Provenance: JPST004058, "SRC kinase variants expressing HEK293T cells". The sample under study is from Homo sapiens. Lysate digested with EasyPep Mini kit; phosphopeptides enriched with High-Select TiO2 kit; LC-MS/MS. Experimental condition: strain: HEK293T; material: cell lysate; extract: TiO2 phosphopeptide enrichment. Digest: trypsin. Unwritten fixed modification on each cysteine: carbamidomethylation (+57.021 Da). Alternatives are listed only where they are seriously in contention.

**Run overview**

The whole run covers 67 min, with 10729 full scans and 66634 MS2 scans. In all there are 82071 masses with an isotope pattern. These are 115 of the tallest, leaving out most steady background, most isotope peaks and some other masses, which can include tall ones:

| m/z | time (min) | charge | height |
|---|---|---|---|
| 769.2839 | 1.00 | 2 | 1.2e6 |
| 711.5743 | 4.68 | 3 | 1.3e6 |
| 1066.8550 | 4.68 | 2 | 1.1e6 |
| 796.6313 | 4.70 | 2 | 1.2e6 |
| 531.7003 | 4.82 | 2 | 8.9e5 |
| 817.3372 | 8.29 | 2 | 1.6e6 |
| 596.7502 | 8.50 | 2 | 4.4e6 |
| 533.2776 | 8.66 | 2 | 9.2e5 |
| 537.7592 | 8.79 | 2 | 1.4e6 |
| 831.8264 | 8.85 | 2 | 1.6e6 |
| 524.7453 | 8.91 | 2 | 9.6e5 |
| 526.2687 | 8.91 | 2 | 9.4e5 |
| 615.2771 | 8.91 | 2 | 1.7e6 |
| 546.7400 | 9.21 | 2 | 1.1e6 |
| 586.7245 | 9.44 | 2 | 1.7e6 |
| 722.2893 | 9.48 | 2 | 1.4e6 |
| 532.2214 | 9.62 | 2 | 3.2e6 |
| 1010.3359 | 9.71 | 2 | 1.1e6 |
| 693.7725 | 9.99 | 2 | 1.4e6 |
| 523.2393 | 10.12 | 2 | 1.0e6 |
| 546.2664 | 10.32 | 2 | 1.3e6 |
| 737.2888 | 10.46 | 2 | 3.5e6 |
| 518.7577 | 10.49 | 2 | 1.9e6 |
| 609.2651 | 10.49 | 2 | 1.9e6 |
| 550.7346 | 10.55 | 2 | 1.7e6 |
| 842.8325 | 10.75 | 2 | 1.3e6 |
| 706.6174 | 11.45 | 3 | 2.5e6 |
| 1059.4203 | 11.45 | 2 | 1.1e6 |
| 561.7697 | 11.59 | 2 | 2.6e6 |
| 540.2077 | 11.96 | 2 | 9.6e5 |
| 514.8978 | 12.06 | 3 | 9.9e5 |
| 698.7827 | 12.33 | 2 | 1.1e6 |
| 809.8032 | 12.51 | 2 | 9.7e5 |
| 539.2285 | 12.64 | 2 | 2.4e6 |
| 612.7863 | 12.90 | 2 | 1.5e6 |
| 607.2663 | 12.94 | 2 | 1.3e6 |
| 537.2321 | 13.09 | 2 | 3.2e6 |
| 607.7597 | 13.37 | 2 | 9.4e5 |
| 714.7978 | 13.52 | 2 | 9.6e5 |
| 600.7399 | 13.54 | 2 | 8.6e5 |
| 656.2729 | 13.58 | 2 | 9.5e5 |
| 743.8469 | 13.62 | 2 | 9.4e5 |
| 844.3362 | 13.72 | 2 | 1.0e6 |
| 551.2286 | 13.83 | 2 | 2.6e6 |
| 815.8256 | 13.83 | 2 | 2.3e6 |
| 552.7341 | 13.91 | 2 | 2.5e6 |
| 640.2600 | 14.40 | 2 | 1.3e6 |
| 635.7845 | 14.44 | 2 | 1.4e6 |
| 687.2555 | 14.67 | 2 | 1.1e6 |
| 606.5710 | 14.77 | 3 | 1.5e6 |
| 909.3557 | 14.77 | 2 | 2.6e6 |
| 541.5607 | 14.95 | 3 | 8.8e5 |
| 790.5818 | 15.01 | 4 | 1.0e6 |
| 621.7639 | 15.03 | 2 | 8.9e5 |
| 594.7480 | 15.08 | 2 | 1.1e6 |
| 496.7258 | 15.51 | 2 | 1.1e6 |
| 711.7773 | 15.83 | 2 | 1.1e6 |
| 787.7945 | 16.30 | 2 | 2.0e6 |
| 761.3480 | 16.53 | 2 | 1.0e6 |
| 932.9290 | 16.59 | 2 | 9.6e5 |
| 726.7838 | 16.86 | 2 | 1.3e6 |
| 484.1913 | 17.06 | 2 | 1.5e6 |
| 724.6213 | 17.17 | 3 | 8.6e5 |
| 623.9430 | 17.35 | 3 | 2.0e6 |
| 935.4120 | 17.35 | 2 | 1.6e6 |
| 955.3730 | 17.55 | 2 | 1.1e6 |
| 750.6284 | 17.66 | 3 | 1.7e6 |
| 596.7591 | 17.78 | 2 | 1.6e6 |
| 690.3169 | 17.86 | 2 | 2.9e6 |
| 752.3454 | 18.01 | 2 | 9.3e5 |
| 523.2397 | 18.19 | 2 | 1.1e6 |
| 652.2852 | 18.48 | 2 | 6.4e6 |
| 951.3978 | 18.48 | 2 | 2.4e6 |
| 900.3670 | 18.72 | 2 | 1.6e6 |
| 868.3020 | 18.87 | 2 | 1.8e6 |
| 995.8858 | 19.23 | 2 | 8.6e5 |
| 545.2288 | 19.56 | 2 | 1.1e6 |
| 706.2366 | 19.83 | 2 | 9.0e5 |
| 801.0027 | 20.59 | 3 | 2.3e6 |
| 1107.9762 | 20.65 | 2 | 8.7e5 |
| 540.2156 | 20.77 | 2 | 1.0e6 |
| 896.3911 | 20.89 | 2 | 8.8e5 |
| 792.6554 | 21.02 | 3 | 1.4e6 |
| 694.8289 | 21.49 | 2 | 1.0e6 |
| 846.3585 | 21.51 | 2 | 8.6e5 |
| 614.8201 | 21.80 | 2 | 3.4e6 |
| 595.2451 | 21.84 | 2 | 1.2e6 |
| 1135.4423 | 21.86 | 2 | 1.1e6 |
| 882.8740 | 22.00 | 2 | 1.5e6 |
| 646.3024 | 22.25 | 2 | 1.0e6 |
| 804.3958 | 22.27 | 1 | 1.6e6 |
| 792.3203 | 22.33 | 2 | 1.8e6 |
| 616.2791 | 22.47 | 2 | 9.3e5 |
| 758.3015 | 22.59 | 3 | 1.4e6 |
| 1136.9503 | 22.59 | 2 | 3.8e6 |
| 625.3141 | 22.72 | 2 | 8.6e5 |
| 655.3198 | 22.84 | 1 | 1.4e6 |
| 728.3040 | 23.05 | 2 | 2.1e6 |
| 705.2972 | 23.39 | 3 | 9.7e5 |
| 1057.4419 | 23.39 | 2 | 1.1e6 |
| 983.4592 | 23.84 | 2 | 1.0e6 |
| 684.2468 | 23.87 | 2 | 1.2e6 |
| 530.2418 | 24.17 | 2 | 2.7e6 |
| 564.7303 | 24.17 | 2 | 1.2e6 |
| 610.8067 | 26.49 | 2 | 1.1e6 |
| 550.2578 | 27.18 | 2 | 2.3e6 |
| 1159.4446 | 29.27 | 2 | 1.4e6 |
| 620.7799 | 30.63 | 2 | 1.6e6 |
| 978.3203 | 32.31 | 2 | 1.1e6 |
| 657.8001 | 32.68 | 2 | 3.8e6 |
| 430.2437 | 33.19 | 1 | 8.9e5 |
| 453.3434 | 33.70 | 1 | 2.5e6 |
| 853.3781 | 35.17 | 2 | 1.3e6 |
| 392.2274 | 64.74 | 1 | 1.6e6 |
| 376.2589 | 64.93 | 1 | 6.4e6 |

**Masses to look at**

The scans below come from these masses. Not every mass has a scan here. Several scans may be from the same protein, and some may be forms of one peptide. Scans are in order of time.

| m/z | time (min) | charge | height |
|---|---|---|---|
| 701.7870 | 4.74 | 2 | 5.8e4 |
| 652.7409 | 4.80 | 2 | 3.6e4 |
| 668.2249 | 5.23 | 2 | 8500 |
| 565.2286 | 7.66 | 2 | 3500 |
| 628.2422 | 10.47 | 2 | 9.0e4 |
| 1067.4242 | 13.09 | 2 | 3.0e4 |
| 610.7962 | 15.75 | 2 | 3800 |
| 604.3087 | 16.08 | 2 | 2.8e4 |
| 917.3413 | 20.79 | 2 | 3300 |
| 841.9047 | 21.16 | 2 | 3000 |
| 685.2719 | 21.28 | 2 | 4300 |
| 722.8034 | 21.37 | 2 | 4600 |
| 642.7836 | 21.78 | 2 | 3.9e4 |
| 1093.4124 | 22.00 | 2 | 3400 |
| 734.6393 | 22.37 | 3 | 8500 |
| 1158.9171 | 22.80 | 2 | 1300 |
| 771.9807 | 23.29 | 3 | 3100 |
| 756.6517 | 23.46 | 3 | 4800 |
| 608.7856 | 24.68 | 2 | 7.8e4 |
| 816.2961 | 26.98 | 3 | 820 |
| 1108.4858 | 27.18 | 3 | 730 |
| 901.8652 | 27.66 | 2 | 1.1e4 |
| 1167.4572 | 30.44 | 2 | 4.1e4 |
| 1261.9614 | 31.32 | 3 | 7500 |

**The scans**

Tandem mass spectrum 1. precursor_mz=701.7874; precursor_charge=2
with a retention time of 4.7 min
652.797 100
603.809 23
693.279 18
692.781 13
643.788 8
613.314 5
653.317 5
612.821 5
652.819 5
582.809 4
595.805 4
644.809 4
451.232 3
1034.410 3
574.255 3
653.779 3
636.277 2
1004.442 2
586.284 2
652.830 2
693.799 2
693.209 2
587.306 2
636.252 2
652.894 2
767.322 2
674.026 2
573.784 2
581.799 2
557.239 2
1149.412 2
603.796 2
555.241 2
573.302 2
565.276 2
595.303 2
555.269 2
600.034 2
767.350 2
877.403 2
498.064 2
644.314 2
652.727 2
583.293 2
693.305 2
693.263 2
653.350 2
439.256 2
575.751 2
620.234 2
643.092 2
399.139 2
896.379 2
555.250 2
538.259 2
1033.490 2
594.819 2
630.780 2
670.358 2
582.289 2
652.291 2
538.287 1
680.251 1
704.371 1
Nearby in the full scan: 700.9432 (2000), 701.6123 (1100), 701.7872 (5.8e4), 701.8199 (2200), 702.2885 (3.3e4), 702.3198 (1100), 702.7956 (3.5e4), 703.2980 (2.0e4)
Call: RPNTS[+79.9663]PDRGS[+79.9663]R
Chance of being right: 80%
Also possible: RPNT[+79.9663]SPDRGS[+79.9663]R (confidence 10%)
The doubt is over which residue is modified.
Protein: Zinc finger CCCH domain-containing protein 18 (ZC3H18, Q86VM9)
Peak assignments, taking the likeliest candidate:
399.139,y3
555.241,y4
636.252,b5
652.797,precursor-H3PO4^2
692.781,precursor-H2O^2
693.279,precursor-NH3^2
767.322,y6
1004.442,b8
1149.412,y9

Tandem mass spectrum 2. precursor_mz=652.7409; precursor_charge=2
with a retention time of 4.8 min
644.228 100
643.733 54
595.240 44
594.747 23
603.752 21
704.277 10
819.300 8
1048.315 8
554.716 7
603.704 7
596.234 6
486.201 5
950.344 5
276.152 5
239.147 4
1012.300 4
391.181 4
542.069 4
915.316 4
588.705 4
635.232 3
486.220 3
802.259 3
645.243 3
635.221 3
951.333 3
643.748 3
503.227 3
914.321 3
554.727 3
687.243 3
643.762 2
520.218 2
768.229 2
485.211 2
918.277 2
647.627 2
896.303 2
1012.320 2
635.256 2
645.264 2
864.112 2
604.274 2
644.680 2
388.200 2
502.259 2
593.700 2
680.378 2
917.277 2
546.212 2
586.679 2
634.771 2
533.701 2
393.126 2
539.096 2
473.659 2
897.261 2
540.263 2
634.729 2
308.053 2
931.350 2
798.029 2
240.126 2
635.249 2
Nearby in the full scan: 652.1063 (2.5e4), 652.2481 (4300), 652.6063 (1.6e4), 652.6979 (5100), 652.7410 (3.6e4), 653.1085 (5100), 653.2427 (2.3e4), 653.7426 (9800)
Call: QKMDS[+79.9663]DEDEK
Chance of being right: 99%
Protein: Protein IWS1 homolog (IWS1, Q96ST2)
Peak assignments:
239.147,b2-H2O
276.152,y2
388.200,b3
391.181,y3
393.126,b6^2
485.211,b4-H2O
486.201,b4-NH3
503.227,b4
520.218,y4
588.705,y9^2
603.752,precursor-H3PO4^2
635.249,y5
643.733,precursor-H2O^2
644.228,precursor-NH3^2
704.277,y6-H3PO4
768.229,b6-NH3
802.259,y6
819.300,y7-H3PO4
897.261,b7-NH3
917.277,y7
931.350,b8-H3PO4
950.344,y8-H3PO4
1012.300,b8-NH3
1048.315,y8

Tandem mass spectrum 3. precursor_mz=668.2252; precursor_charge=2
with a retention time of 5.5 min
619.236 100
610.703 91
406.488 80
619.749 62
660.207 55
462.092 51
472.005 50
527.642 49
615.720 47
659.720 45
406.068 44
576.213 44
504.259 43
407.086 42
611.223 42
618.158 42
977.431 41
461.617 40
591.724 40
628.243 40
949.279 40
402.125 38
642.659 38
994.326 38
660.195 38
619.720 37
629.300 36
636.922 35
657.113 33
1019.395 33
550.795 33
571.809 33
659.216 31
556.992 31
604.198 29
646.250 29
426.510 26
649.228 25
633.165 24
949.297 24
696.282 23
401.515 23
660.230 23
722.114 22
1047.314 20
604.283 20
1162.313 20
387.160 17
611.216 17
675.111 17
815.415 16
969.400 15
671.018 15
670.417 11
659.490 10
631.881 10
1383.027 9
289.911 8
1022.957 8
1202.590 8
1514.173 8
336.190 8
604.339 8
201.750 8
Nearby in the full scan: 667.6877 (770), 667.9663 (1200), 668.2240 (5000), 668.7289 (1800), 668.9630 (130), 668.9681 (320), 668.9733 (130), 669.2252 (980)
Call: DRDGY[+79.9663]SY[+79.9663]GSR
Chance of being right: 75%
Also possible: DRDGY[+79.9663]SYGS[+79.9663]R (confidence 10%); DRDGY[+79.9663]S[+79.9663]YGSR (confidence 5%)
The doubt is over which residue is modified.
Protein: Serine/arginine-rich splicing factor 6 (SRSF6, Q13247)
Peak assignments, taking the likeliest candidate:
387.160,b3
610.703,y9^2
619.236,precursor-H3PO4^2
649.228,y5
659.216,precursor-H2O^2
659.720,precursor-NH3^2
949.279,y7

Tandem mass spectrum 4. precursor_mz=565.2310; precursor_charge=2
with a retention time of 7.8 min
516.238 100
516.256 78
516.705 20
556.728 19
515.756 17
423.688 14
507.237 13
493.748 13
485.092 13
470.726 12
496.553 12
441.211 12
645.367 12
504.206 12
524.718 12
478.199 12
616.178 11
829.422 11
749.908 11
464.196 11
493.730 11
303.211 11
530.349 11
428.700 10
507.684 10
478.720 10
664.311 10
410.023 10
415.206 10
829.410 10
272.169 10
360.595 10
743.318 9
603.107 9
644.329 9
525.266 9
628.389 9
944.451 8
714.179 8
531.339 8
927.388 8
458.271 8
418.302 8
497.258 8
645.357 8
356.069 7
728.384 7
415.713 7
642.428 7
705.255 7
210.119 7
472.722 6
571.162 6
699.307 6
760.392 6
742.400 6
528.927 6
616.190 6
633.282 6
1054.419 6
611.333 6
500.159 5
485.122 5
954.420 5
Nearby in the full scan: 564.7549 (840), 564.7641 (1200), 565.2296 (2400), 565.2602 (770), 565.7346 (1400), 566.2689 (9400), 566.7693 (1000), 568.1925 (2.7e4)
Call: SDS[+79.9663]DDNIKR
Chance of being right: 99%
Protein: Protein IWS1 homolog (IWS1, Q96ST2)
Peak assignments:
303.211,y2
415.206,y7-H3PO4^2
464.196,y7^2
472.722,y8-H3PO4^2
485.092,b4
516.238,precursor-H3PO4^2
530.349,y4
616.190,b6-H3PO4
645.367,y5
760.392,y6
829.422,y7-H3PO4
927.388,y7
944.451,y8-H3PO4

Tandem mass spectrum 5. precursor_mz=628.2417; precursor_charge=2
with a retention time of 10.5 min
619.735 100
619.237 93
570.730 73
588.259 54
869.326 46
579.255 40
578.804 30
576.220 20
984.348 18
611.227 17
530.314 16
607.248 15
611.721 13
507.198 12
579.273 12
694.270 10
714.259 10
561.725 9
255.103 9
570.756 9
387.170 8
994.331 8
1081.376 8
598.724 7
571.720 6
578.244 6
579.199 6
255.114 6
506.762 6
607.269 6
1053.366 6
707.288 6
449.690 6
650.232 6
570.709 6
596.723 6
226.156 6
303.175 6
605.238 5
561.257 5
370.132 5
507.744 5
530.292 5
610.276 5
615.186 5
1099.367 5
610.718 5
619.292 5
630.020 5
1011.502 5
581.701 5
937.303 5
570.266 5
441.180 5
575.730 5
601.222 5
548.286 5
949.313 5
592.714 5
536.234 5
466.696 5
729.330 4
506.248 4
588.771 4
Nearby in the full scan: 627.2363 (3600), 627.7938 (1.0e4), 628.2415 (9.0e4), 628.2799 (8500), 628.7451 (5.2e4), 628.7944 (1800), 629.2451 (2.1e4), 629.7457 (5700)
Call: DRDGYSY[+79.9663]GSR
Chance of being right: 98%
Protein: Serine/arginine-rich splicing factor 6 (SRSF6, Q13247)
Peak assignments:
370.132,b3-NH3
561.725,y9-H2O^2
570.730,y9^2
579.255,precursor-H3PO4^2
607.248,b5
619.237,precursor-H2O^2
619.735,precursor-NH3^2
694.270,b6
869.326,y7
937.303,b7
984.348,y8
994.331,b8
1053.366,a9
1081.376,b9

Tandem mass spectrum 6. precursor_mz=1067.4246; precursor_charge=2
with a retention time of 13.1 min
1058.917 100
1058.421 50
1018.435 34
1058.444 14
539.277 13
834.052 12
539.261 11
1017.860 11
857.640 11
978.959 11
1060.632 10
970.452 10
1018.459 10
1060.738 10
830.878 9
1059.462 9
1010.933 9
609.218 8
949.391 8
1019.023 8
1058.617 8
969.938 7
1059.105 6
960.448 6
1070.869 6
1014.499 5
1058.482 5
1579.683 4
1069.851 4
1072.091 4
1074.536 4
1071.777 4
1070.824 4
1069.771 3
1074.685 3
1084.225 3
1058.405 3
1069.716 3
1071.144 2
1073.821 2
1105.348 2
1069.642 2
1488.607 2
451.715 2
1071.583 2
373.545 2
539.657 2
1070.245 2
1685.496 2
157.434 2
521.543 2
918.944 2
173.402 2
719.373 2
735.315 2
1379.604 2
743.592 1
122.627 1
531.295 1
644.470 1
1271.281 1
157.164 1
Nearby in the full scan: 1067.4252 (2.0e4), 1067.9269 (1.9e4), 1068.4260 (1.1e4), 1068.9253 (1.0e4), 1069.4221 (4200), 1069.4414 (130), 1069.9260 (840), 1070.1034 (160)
Call: not identified

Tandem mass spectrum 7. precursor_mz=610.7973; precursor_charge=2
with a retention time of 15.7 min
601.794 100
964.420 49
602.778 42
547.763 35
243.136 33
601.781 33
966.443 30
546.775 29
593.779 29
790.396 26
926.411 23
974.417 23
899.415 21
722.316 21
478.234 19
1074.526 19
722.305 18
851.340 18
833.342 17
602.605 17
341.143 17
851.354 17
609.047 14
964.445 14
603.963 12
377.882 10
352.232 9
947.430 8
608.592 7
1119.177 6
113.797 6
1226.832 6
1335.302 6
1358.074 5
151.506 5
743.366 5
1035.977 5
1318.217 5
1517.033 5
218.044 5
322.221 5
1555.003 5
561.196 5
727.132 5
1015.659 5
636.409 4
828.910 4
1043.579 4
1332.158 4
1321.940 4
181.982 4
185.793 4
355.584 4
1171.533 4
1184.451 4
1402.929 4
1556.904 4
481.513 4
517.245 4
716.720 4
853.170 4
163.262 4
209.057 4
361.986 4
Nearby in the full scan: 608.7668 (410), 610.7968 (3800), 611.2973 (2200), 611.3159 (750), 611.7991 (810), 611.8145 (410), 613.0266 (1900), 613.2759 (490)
Call: QKLEEDAEMK
Chance of being right: 99%
Protein: Lupus La protein (SSB, P05455)
Peak assignments:
352.232,b3-H2O
478.234,y4
546.775,y9^2
601.794,precursor-H2O^2
722.305,y6
743.366,b6
833.342,y7-H2O
851.340,y7
926.411,b8-NH3
964.420,y8
1074.526,y9-H2O

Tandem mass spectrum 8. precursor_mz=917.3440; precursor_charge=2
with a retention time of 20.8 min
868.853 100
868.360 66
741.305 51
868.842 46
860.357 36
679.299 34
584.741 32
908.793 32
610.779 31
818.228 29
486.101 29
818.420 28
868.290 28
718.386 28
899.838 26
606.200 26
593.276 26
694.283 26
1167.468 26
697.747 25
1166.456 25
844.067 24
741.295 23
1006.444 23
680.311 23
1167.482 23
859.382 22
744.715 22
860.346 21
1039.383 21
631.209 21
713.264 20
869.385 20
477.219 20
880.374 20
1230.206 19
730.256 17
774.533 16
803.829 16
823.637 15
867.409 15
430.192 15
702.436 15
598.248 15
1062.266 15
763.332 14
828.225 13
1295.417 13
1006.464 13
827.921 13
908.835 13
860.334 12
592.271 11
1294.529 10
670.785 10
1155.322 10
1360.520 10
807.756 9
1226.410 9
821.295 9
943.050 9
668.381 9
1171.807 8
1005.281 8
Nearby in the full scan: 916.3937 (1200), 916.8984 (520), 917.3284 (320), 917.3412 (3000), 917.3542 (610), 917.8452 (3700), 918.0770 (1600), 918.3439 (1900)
Call: S[+79.9663]WGEQCPETSGTDSGR
Chance of being right: 90%
Protein: Inositol-trisphosphate 3-kinase B (ITPKB, P27987)
Peak assignments:
592.271,y6
679.299,y7
730.256,b6-H3PO4
763.332,y8-NH3
828.225,b6
868.360,precursor-H3PO4^2
908.835,precursor-NH3^2
1006.444,y10
1166.456,y11
1167.468,y11 13C
1294.529,y12

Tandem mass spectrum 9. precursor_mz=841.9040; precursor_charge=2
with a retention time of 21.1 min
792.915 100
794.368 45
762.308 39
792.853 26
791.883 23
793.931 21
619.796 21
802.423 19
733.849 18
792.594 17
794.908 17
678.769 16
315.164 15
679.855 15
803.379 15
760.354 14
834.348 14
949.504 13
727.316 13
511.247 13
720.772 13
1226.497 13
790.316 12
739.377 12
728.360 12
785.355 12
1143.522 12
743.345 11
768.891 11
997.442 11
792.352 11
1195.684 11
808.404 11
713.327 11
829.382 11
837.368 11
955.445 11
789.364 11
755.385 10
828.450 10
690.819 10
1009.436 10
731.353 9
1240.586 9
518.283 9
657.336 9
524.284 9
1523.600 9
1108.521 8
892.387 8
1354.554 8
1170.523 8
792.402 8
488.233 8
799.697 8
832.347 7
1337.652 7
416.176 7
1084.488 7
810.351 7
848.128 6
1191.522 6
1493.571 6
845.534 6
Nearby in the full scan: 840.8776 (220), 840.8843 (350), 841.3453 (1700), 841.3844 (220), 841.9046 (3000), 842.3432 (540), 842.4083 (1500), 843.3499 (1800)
Call: AGVQSVGEKES[+79.9663]LEAAK
Chance of being right: 60%
Protein: Zinc finger CCCH domain-containing protein 18 (ZC3H18, Q86VM9), if the peptide is right
Peak assignments:
524.284,b6-H2O
728.360,b8
792.915,precursor-H3PO4^2
955.445,y8
1084.488,y9
1240.586,y11

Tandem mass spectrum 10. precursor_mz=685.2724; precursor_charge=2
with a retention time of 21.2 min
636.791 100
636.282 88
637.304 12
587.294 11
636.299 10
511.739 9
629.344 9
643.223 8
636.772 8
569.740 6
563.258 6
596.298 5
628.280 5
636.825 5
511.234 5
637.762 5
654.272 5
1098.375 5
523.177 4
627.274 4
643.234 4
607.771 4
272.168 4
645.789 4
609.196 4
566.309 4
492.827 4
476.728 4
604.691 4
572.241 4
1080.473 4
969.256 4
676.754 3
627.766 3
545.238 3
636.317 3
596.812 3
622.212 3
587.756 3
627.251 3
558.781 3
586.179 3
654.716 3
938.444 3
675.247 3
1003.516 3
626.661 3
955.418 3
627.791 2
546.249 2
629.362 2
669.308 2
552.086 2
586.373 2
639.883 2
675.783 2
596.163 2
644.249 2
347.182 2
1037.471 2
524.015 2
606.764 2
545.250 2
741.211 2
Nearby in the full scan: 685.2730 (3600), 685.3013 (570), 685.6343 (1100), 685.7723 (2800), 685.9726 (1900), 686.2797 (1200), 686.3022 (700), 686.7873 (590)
Call: SYS[+79.9663]RS[+79.9663]PPYPR
Chance of being right: 60%
Also possible: SY[+79.9663]SRS[+79.9663]PPYPR (confidence 10%); S[+79.9663]YSRS[+79.9663]PPYPR (confidence 5%); SYS[+79.9663]RSPPY[+79.9663]PR (confidence 5%)
The doubt is over which residue is modified.
Protein: E3 ubiquitin-protein ligase RBBP6 (RBBP6, Q7Z6E9), if the peptide is right
Peak assignments, taking the likeliest candidate:
272.168,y2
476.728,y7^2
511.234,y8-H3PO4^2
629.344,y5
636.282,precursor-H3PO4^2
643.223,b5-H3PO4
676.754,precursor-NH3^2
741.211,b5
1098.375,b8

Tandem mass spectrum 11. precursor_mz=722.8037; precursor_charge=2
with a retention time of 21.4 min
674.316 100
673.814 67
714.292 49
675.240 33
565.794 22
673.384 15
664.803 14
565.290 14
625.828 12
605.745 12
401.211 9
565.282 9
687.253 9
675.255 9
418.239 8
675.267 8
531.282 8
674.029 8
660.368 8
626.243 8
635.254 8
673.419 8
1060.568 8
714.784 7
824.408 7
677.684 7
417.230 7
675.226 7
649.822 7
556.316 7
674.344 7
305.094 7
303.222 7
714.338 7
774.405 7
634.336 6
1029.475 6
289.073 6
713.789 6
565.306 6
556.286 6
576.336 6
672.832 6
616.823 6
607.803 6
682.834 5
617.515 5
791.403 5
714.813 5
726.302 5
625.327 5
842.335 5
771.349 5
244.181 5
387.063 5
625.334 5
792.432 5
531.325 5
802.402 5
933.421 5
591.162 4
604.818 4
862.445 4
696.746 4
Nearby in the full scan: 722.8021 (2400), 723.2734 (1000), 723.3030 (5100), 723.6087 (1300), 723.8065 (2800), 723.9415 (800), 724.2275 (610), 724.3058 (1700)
Call: CGSPT[+79.9663]AMEIDKR
Chance of being right: 65%
Also possible: CGS[+79.9663]PTAMEIDKR (confidence 35%)
The doubt is over which residue is modified.
Protein: Inositol-trisphosphate 3-kinase B (ITPKB, P27987)
Peak assignments, taking the likeliest candidate:
305.094,b3
401.211,y3-NH3
418.239,y3
531.325,y4
565.290,y10-H3PO4^2
660.368,y5
673.814,precursor-H3PO4^2
674.316,precursor-H3PO4^2 13C
687.253,b7-H3PO4
713.789,precursor-H2O^2
714.292,precursor-NH3^2
791.403,y6
862.445,y7

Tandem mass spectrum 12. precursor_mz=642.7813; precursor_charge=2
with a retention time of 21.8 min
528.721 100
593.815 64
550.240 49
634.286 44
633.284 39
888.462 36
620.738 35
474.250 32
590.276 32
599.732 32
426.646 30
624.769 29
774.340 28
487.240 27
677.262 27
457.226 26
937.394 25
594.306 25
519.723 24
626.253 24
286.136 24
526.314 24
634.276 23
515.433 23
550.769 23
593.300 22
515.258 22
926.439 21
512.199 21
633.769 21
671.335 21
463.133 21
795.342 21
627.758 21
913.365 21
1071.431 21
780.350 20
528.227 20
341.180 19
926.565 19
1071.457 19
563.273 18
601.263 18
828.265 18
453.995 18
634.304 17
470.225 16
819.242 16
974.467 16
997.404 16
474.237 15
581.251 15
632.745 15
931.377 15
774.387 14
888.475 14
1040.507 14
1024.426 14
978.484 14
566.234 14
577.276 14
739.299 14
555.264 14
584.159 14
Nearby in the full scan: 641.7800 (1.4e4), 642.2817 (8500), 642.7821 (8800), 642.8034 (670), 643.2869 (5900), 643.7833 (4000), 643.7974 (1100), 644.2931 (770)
Call: RMNSTGGQT[+79.9663]PR
Chance of being right: 70%
Also possible: RMNS[+79.9663]TGGQTPR (confidence 10%); RMNST[+79.9663]GGQTPR (confidence 5%)
The doubt is over which residue is modified.
Protein: Protein IWS1 homolog (IWS1, Q96ST2)
Peak assignments, taking the likeliest candidate:
581.251,y4
590.276,b5
633.769,precursor-H2O^2
634.276,precursor-NH3^2
997.404,y9

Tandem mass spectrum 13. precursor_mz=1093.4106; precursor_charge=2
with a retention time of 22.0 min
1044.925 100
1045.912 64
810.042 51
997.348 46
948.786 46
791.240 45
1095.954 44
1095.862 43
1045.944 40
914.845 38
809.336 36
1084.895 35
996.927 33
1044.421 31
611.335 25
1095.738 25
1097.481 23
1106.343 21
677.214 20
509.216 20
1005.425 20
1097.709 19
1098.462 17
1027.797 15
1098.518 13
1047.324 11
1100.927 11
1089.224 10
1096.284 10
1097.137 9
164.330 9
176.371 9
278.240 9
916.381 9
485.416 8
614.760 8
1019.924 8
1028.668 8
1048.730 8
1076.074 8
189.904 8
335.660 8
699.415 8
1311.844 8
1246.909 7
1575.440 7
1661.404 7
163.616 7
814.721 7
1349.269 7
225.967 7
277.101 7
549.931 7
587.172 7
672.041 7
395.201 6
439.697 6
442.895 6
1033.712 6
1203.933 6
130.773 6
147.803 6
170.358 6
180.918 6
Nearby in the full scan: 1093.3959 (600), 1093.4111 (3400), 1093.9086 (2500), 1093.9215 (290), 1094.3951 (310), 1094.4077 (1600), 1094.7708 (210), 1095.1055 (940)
Call: HQQDS[+79.9663]DLSAACS[+79.9663]DADLHR
Chance of being right: 50%
Also possible: HQQDS[+79.9663]DLS[+79.9663]AACSDADLHR (confidence 10%)
The doubt is over which residue is modified.
Protein: Ubiquitin carboxyl-terminal hydrolase 42 (USP42, Q9H9J4), if the peptide is right
Peak assignments, taking the likeliest candidate:
509.216,b4
611.335,y5
791.240,b6
997.348,b17-H2O^2
1044.421,precursor-H3PO4^2
1084.895,precursor-NH3^2
1097.481,y10-H3PO4

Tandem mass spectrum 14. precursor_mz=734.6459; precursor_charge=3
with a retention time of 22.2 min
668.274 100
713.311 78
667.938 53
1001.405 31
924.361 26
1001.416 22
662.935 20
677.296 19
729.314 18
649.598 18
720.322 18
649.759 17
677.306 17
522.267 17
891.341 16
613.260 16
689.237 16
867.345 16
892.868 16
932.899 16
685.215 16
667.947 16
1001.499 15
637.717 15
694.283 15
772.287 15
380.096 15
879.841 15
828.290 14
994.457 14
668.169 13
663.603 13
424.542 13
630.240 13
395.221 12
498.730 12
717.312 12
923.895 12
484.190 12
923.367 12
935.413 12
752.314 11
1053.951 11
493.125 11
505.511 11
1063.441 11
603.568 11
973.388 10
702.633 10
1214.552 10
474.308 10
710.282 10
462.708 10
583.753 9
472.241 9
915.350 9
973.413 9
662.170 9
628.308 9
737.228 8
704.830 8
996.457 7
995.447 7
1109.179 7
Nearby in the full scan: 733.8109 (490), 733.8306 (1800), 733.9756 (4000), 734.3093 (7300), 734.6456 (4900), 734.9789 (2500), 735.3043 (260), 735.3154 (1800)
Call: SLGVDM[+15.9949]DDKDDAHY[+79.9663]AVQAR
Chance of being right: 90%
Protein: GTP-binding protein 4 (GTPBP4, Q9BZE4)
Peak assignments:
462.708,y7^2
472.241,b5
613.260,y10^2
667.938,y17^3
668.274,y17^3 13C
677.306,y11^2
713.311,precursor-CH4SO^3
923.367,y15^2
995.447,y8
996.457,y8 13C
1001.405,y17^2

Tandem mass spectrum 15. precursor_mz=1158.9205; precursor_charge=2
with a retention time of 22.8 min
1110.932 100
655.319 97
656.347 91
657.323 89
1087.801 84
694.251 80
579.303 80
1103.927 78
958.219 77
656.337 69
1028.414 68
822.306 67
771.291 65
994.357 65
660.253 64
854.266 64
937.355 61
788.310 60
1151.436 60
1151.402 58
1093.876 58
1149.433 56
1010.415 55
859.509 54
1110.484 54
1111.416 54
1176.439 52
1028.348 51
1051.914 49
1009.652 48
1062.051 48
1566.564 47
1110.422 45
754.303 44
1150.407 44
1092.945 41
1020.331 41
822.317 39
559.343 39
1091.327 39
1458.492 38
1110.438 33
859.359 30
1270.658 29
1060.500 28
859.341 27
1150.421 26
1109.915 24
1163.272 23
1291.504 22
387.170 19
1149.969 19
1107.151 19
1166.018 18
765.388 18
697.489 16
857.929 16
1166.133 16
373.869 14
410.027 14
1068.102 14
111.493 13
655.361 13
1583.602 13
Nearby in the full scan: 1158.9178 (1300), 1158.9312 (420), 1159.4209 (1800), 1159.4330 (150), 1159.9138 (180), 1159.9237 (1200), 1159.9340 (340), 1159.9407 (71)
Call: AEENTDQAS[+79.9663]PQEDY[+79.9663]AGFER
Chance of being right: 90%
Protein: Midasin (MDN1, Q9NU22)
Peak assignments:
660.253,b6
771.291,b7-NH3
788.310,b7
822.317,y6
859.341,b8
937.355,y7
994.357,y16^2
1109.915,precursor-H3PO4^2
1110.422,precursor-H3PO4^2 13C
1110.932,precursor-H3PO4^2 13C2
1150.407,precursor-NH3^2
1176.439,y9-H2O
1291.504,y10
1458.492,y11

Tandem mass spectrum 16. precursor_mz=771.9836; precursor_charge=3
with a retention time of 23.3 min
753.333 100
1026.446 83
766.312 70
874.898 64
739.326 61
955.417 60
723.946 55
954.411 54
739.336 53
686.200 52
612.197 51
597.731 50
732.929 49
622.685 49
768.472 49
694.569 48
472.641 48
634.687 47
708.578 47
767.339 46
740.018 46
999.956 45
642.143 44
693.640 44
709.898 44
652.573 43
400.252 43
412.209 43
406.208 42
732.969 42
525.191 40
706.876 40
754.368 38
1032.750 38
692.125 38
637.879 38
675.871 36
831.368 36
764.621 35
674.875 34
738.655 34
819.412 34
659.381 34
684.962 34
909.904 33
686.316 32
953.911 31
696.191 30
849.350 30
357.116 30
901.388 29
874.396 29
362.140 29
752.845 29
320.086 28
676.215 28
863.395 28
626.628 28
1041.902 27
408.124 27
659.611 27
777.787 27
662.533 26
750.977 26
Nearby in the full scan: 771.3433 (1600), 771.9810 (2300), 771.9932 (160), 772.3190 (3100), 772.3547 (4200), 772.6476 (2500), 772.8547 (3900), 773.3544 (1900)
Call: no peptide assigned

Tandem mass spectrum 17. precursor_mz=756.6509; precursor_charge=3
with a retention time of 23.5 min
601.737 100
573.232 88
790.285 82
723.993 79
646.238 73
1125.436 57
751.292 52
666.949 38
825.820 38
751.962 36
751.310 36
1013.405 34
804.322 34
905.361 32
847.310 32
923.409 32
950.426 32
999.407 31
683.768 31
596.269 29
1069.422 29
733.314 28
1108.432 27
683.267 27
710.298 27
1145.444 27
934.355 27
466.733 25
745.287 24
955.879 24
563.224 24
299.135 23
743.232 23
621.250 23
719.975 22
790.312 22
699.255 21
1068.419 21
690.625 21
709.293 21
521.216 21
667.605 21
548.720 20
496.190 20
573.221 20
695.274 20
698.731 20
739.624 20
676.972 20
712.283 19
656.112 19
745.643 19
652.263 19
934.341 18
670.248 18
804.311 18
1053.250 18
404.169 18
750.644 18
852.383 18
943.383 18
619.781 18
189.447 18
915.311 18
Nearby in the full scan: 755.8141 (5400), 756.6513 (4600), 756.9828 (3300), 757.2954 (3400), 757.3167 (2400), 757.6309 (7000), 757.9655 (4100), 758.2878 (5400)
Call: AAGAGGS[+79.9663]GSESDHTAPSGVGSSWR
Chance of being right: 20%
Also possible: AAGAGGSGSESDHT[+79.9663]APSGVGSSWR (confidence 15%); AAGAGGSGS[+79.9663]ESDHTAPSGVGSSWR (confidence 10%); AAGAGGSGSES[+79.9663]DHTAPSGVGSSWR (confidence 10%)
The doubt is over which residue is modified.
Protein: Segment polarity protein dishevelled homolog DVL-1 (DVL1, O14640), if the peptide is right
Peak assignments, taking the likeliest candidate:
466.733,y9^2
709.293,y22^3
723.993,precursor-H3PO4^3
750.644,precursor-H2O^3
950.426,y20-H3PO4^2
999.407,y20^2

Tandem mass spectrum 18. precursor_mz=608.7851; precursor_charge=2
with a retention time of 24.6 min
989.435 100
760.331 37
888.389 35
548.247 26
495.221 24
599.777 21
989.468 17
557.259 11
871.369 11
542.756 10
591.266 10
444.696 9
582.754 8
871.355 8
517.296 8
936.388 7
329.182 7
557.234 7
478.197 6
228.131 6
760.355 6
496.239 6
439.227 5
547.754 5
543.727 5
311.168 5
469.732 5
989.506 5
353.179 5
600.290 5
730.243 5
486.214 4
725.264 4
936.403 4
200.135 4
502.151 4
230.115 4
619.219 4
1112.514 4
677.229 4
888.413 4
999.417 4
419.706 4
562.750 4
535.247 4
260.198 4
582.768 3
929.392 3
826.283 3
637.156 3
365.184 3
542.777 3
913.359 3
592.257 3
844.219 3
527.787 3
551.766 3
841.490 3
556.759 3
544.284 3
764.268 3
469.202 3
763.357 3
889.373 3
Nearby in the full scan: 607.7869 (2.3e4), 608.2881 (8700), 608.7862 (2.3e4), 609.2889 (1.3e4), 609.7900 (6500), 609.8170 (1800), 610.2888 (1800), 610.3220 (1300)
Call: NLTQY[+79.9663]EQLK
Chance of being right: 99%
Protein: mRNA-decapping enzyme 1B (DCP1B, Q8IZD4)
Peak assignments:
228.131,b2
230.115,int. TQ
260.198,y2
311.168,b3-H2O
329.182,b3
439.227,b4-H2O
444.696,y6^2
486.214,y7-H2O^2
495.221,y7^2
517.296,y4
542.756,y8-H2O^2
551.766,y8^2
599.777,precursor-H2O^2
760.331,y5
871.355,y6-NH3
888.389,y6
989.435,y7

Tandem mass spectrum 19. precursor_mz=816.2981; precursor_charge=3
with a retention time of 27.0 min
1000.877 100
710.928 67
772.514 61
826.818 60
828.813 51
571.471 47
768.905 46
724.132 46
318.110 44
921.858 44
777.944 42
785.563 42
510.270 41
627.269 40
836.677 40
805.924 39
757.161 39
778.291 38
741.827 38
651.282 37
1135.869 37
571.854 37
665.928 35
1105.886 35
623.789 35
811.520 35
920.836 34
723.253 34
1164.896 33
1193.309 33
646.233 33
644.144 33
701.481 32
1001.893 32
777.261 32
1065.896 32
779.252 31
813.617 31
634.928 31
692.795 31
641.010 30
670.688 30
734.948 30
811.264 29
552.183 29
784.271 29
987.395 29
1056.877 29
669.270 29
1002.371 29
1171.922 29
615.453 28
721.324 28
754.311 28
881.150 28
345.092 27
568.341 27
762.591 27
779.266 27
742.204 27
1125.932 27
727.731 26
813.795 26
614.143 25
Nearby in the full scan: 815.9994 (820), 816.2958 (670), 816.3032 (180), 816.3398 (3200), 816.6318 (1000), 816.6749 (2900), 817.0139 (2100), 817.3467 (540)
Call: DMAECSTPLPEDCS[+79.9663]PTHS[+79.9663]PR
Chance of being right: 65%
Also possible: DMAECSTPLPEDCS[+79.9663]PT[+79.9663]HSPR (confidence 15%); DMAECSTPLPEDCSPT[+79.9663]HS[+79.9663]PR (confidence 10%)
The doubt is over which residue is modified.
Protein: A-kinase anchor protein 13 (AKAP13, Q12802)
Peak assignments, taking the likeliest candidate:
318.110,b3
777.261,b7-H2O
778.291,y12^2
826.818,y13^2
987.395,b9-H2O
1000.877,y16^2
1056.877,y17-NH3^2

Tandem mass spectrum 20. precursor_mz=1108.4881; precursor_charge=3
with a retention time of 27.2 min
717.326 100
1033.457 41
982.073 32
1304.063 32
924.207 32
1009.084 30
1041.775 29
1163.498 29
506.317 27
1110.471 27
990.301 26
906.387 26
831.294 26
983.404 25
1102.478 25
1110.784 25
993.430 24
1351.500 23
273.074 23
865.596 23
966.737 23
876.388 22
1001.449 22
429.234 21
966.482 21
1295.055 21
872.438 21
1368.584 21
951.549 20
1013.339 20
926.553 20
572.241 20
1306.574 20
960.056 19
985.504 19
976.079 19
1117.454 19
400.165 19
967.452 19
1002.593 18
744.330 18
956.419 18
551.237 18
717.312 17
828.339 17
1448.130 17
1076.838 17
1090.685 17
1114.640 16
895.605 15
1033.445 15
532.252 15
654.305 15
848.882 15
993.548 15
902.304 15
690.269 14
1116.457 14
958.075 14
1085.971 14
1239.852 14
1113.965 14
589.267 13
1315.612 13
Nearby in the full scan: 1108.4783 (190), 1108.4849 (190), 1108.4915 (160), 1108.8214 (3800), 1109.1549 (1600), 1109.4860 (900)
Call: SIVECQPDASATPGVGTADSPAAPTDS[+79.9663]RDDQK
Chance of being right: 40%
Also possible: SIVECQPDASATPGVGTADS[+79.9663]PAAPTDSRDDQK (confidence 15%)
The doubt is over which residue is modified.
Protein: Treslin (TICRR, Q7Z2Z1), if the peptide is right
Peak assignments, taking the likeliest candidate:
429.234,b4
589.267,b5
717.326,b6
828.339,y6
906.387,y17^2
983.404,b9-NH3
1102.478,precursor-H2O^3
1110.471,y22-NH3^2
1295.055,y26-H2O^2
1304.063,y26^2
1448.130,y28^2

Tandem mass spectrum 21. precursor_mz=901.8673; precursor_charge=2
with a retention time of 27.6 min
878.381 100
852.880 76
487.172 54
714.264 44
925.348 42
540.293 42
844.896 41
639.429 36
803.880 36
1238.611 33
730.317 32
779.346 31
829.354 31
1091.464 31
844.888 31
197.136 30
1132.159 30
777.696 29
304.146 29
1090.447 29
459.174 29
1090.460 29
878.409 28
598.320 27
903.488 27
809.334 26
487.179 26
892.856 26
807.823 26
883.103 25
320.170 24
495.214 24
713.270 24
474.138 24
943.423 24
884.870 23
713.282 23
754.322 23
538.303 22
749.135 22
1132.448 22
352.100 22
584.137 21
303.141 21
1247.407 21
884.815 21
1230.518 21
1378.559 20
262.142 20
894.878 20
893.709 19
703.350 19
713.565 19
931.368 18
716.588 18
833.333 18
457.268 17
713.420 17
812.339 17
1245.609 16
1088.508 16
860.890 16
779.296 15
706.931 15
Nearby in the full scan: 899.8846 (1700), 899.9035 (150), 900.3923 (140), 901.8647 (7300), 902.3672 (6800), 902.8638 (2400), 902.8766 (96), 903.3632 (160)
Call: YRS[+79.9663]PEPDPY[+79.9663]LSYR
Chance of being right: 50%
Also possible: Y[+79.9663]RSPEPDPY[+79.9663]LSYR (confidence 20%); YRS[+79.9663]PEPDPYLSY[+79.9663]R (confidence 15%)
The doubt is over which residue is modified.
Protein: Dual specificity protein kinase CLK3 (CLK3, P49761)
Peak assignments, taking the likeliest candidate:
303.141,b2-NH3
320.170,b2
459.174,a3
487.172,b3
538.303,y4
713.270,b5
852.880,precursor-H3PO4^2
878.381,y6
892.856,precursor-H2O^2
925.348,b7
1090.460,y8
1091.464,y8 13C
1247.407,b9-H2O

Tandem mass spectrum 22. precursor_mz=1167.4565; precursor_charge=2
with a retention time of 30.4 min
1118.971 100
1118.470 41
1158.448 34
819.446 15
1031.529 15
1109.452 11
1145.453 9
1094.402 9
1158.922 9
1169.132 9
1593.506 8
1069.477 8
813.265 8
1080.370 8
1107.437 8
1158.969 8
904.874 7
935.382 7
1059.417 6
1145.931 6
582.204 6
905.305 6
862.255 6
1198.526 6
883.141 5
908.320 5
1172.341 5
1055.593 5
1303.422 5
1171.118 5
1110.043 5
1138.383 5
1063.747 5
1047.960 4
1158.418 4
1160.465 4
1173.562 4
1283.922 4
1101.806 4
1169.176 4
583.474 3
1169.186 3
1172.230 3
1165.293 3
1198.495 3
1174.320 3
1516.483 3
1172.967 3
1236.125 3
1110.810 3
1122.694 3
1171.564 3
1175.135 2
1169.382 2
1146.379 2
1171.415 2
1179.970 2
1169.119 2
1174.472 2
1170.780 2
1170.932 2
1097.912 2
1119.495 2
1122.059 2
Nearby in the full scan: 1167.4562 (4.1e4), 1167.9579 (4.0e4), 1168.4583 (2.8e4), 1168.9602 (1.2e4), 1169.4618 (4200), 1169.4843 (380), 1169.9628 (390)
Call: DTYSDRS[+79.9663]GSSS[+79.9663]PDSEITELK
Chance of being right: 25%
Also possible: DTY[+79.9663]SDRSGSSS[+79.9663]PDSEITELK (confidence 25%); DTYSDRSGSS[+79.9663]S[+79.9663]PDSEITELK (confidence 15%); DTYSDRSGS[+79.9663]SS[+79.9663]PDSEITELK (confidence 5%)
The doubt is over which residue is modified.
Protein: CTP synthase 1 (CTPS1, P17812), if the peptide is right
Peak assignments, taking the likeliest candidate:
582.204,b5
819.446,y7
905.305,b7
1031.529,y9
1059.417,y18^2
1094.402,b19^2
1118.470,precursor-H3PO4^2
1118.971,precursor-H3PO4^2 13C
1158.448,precursor-H2O^2
1198.526,y10

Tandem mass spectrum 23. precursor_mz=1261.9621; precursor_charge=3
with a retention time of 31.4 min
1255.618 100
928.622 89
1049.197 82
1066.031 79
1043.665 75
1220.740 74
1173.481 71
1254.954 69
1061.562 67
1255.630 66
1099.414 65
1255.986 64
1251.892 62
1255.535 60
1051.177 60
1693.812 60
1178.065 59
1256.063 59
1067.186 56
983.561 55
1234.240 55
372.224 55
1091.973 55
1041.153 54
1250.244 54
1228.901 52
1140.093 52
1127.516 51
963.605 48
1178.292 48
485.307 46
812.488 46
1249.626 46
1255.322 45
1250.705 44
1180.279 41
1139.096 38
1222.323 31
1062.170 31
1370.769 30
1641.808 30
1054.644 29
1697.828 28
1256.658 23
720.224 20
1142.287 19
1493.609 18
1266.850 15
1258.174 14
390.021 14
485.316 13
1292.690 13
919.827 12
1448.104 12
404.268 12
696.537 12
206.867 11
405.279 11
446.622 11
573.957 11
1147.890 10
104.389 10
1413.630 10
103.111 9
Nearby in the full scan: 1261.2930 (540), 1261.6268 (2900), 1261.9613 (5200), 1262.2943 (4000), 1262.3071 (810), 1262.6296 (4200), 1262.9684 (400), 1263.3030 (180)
Call: no reliable match

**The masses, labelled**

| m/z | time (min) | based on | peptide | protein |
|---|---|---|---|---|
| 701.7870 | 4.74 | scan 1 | RPNTS[+79.9663]PDRGS[+79.9663]R (site uncertain) | ZC3H18 |
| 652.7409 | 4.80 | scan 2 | QKMDS[+79.9663]DEDEK | IWS1 |
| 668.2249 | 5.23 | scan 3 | DRDGY[+79.9663]SY[+79.9663]GSR (site uncertain) | SRSF6 |
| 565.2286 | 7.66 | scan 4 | SDS[+79.9663]DDNIKR | IWS1 |
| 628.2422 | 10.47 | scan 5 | DRDGYSY[+79.9663]GSR | SRSF6 |
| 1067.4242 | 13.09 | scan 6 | unknown | - |
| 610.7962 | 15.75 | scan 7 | QKLEEDAEMK | SSB |
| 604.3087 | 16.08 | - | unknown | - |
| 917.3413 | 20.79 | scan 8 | S[+79.9663]WGEQCPETSGTDSGR | ITPKB |
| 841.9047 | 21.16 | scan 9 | AGVQSVGEKES[+79.9663]LEAAK (uncertain) | ZC3H18, if the peptide is right |
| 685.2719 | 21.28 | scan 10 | SYS[+79.9663]RS[+79.9663]PPYPR (uncertain) | RBBP6, if the peptide is right |
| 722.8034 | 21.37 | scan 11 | CGSPT[+79.9663]AMEIDKR (site uncertain) | ITPKB |
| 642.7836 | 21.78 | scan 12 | RMNSTGGQT[+79.9663]PR (site uncertain) | IWS1 |
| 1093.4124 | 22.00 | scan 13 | HQQDS[+79.9663]DLSAACS[+79.9663]DADLHR (only a guess) | USP42, if the peptide is right |
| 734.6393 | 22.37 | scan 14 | SLGVDM[+15.9949]DDKDDAHY[+79.9663]AVQAR | GTPBP4 |
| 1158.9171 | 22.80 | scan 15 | AEENTDQAS[+79.9663]PQEDY[+79.9663]AGFER | MDN1 |
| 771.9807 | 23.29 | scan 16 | unknown | - |
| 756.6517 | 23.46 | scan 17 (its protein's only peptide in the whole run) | AAGAGGS[+79.9663]GSESDHTAPSGVGSSWR (only a guess) | DVL1, if the peptide is right (rests on one peptide) |
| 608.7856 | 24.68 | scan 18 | NLTQY[+79.9663]EQLK | DCP1B |
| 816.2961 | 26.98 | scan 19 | DMAECSTPLPEDCS[+79.9663]PTHS[+79.9663]PR (site uncertain) | AKAP13 |
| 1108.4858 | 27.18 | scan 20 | SIVECQPDASATPGVGTADSPAAPTDS[+79.9663]RDDQK (only a guess) | TICRR, if the peptide is right |
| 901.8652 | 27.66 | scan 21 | YRS[+79.9663]PEPDPY[+79.9663]LSYR (site uncertain) | CLK3 |
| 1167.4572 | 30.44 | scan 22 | DTYSDRS[+79.9663]GSSS[+79.9663]PDSEITELK (only a guess) | CTPS1, if the peptide is right |
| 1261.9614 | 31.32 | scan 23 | unknown | - |

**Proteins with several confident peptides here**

- Scans 2, 4 and 12: 3 peptides of Protein IWS1 homolog (IWS1, Q96ST2). These scans cover residues 373-382, 511-519 and 717-727 of its 819 residues.
- Scans 8 and 11: 2 peptides of Inositol-trisphosphate 3-kinase B (ITPKB, P27987). These scans cover residues 204-219 and 267-278 of its 946 residues.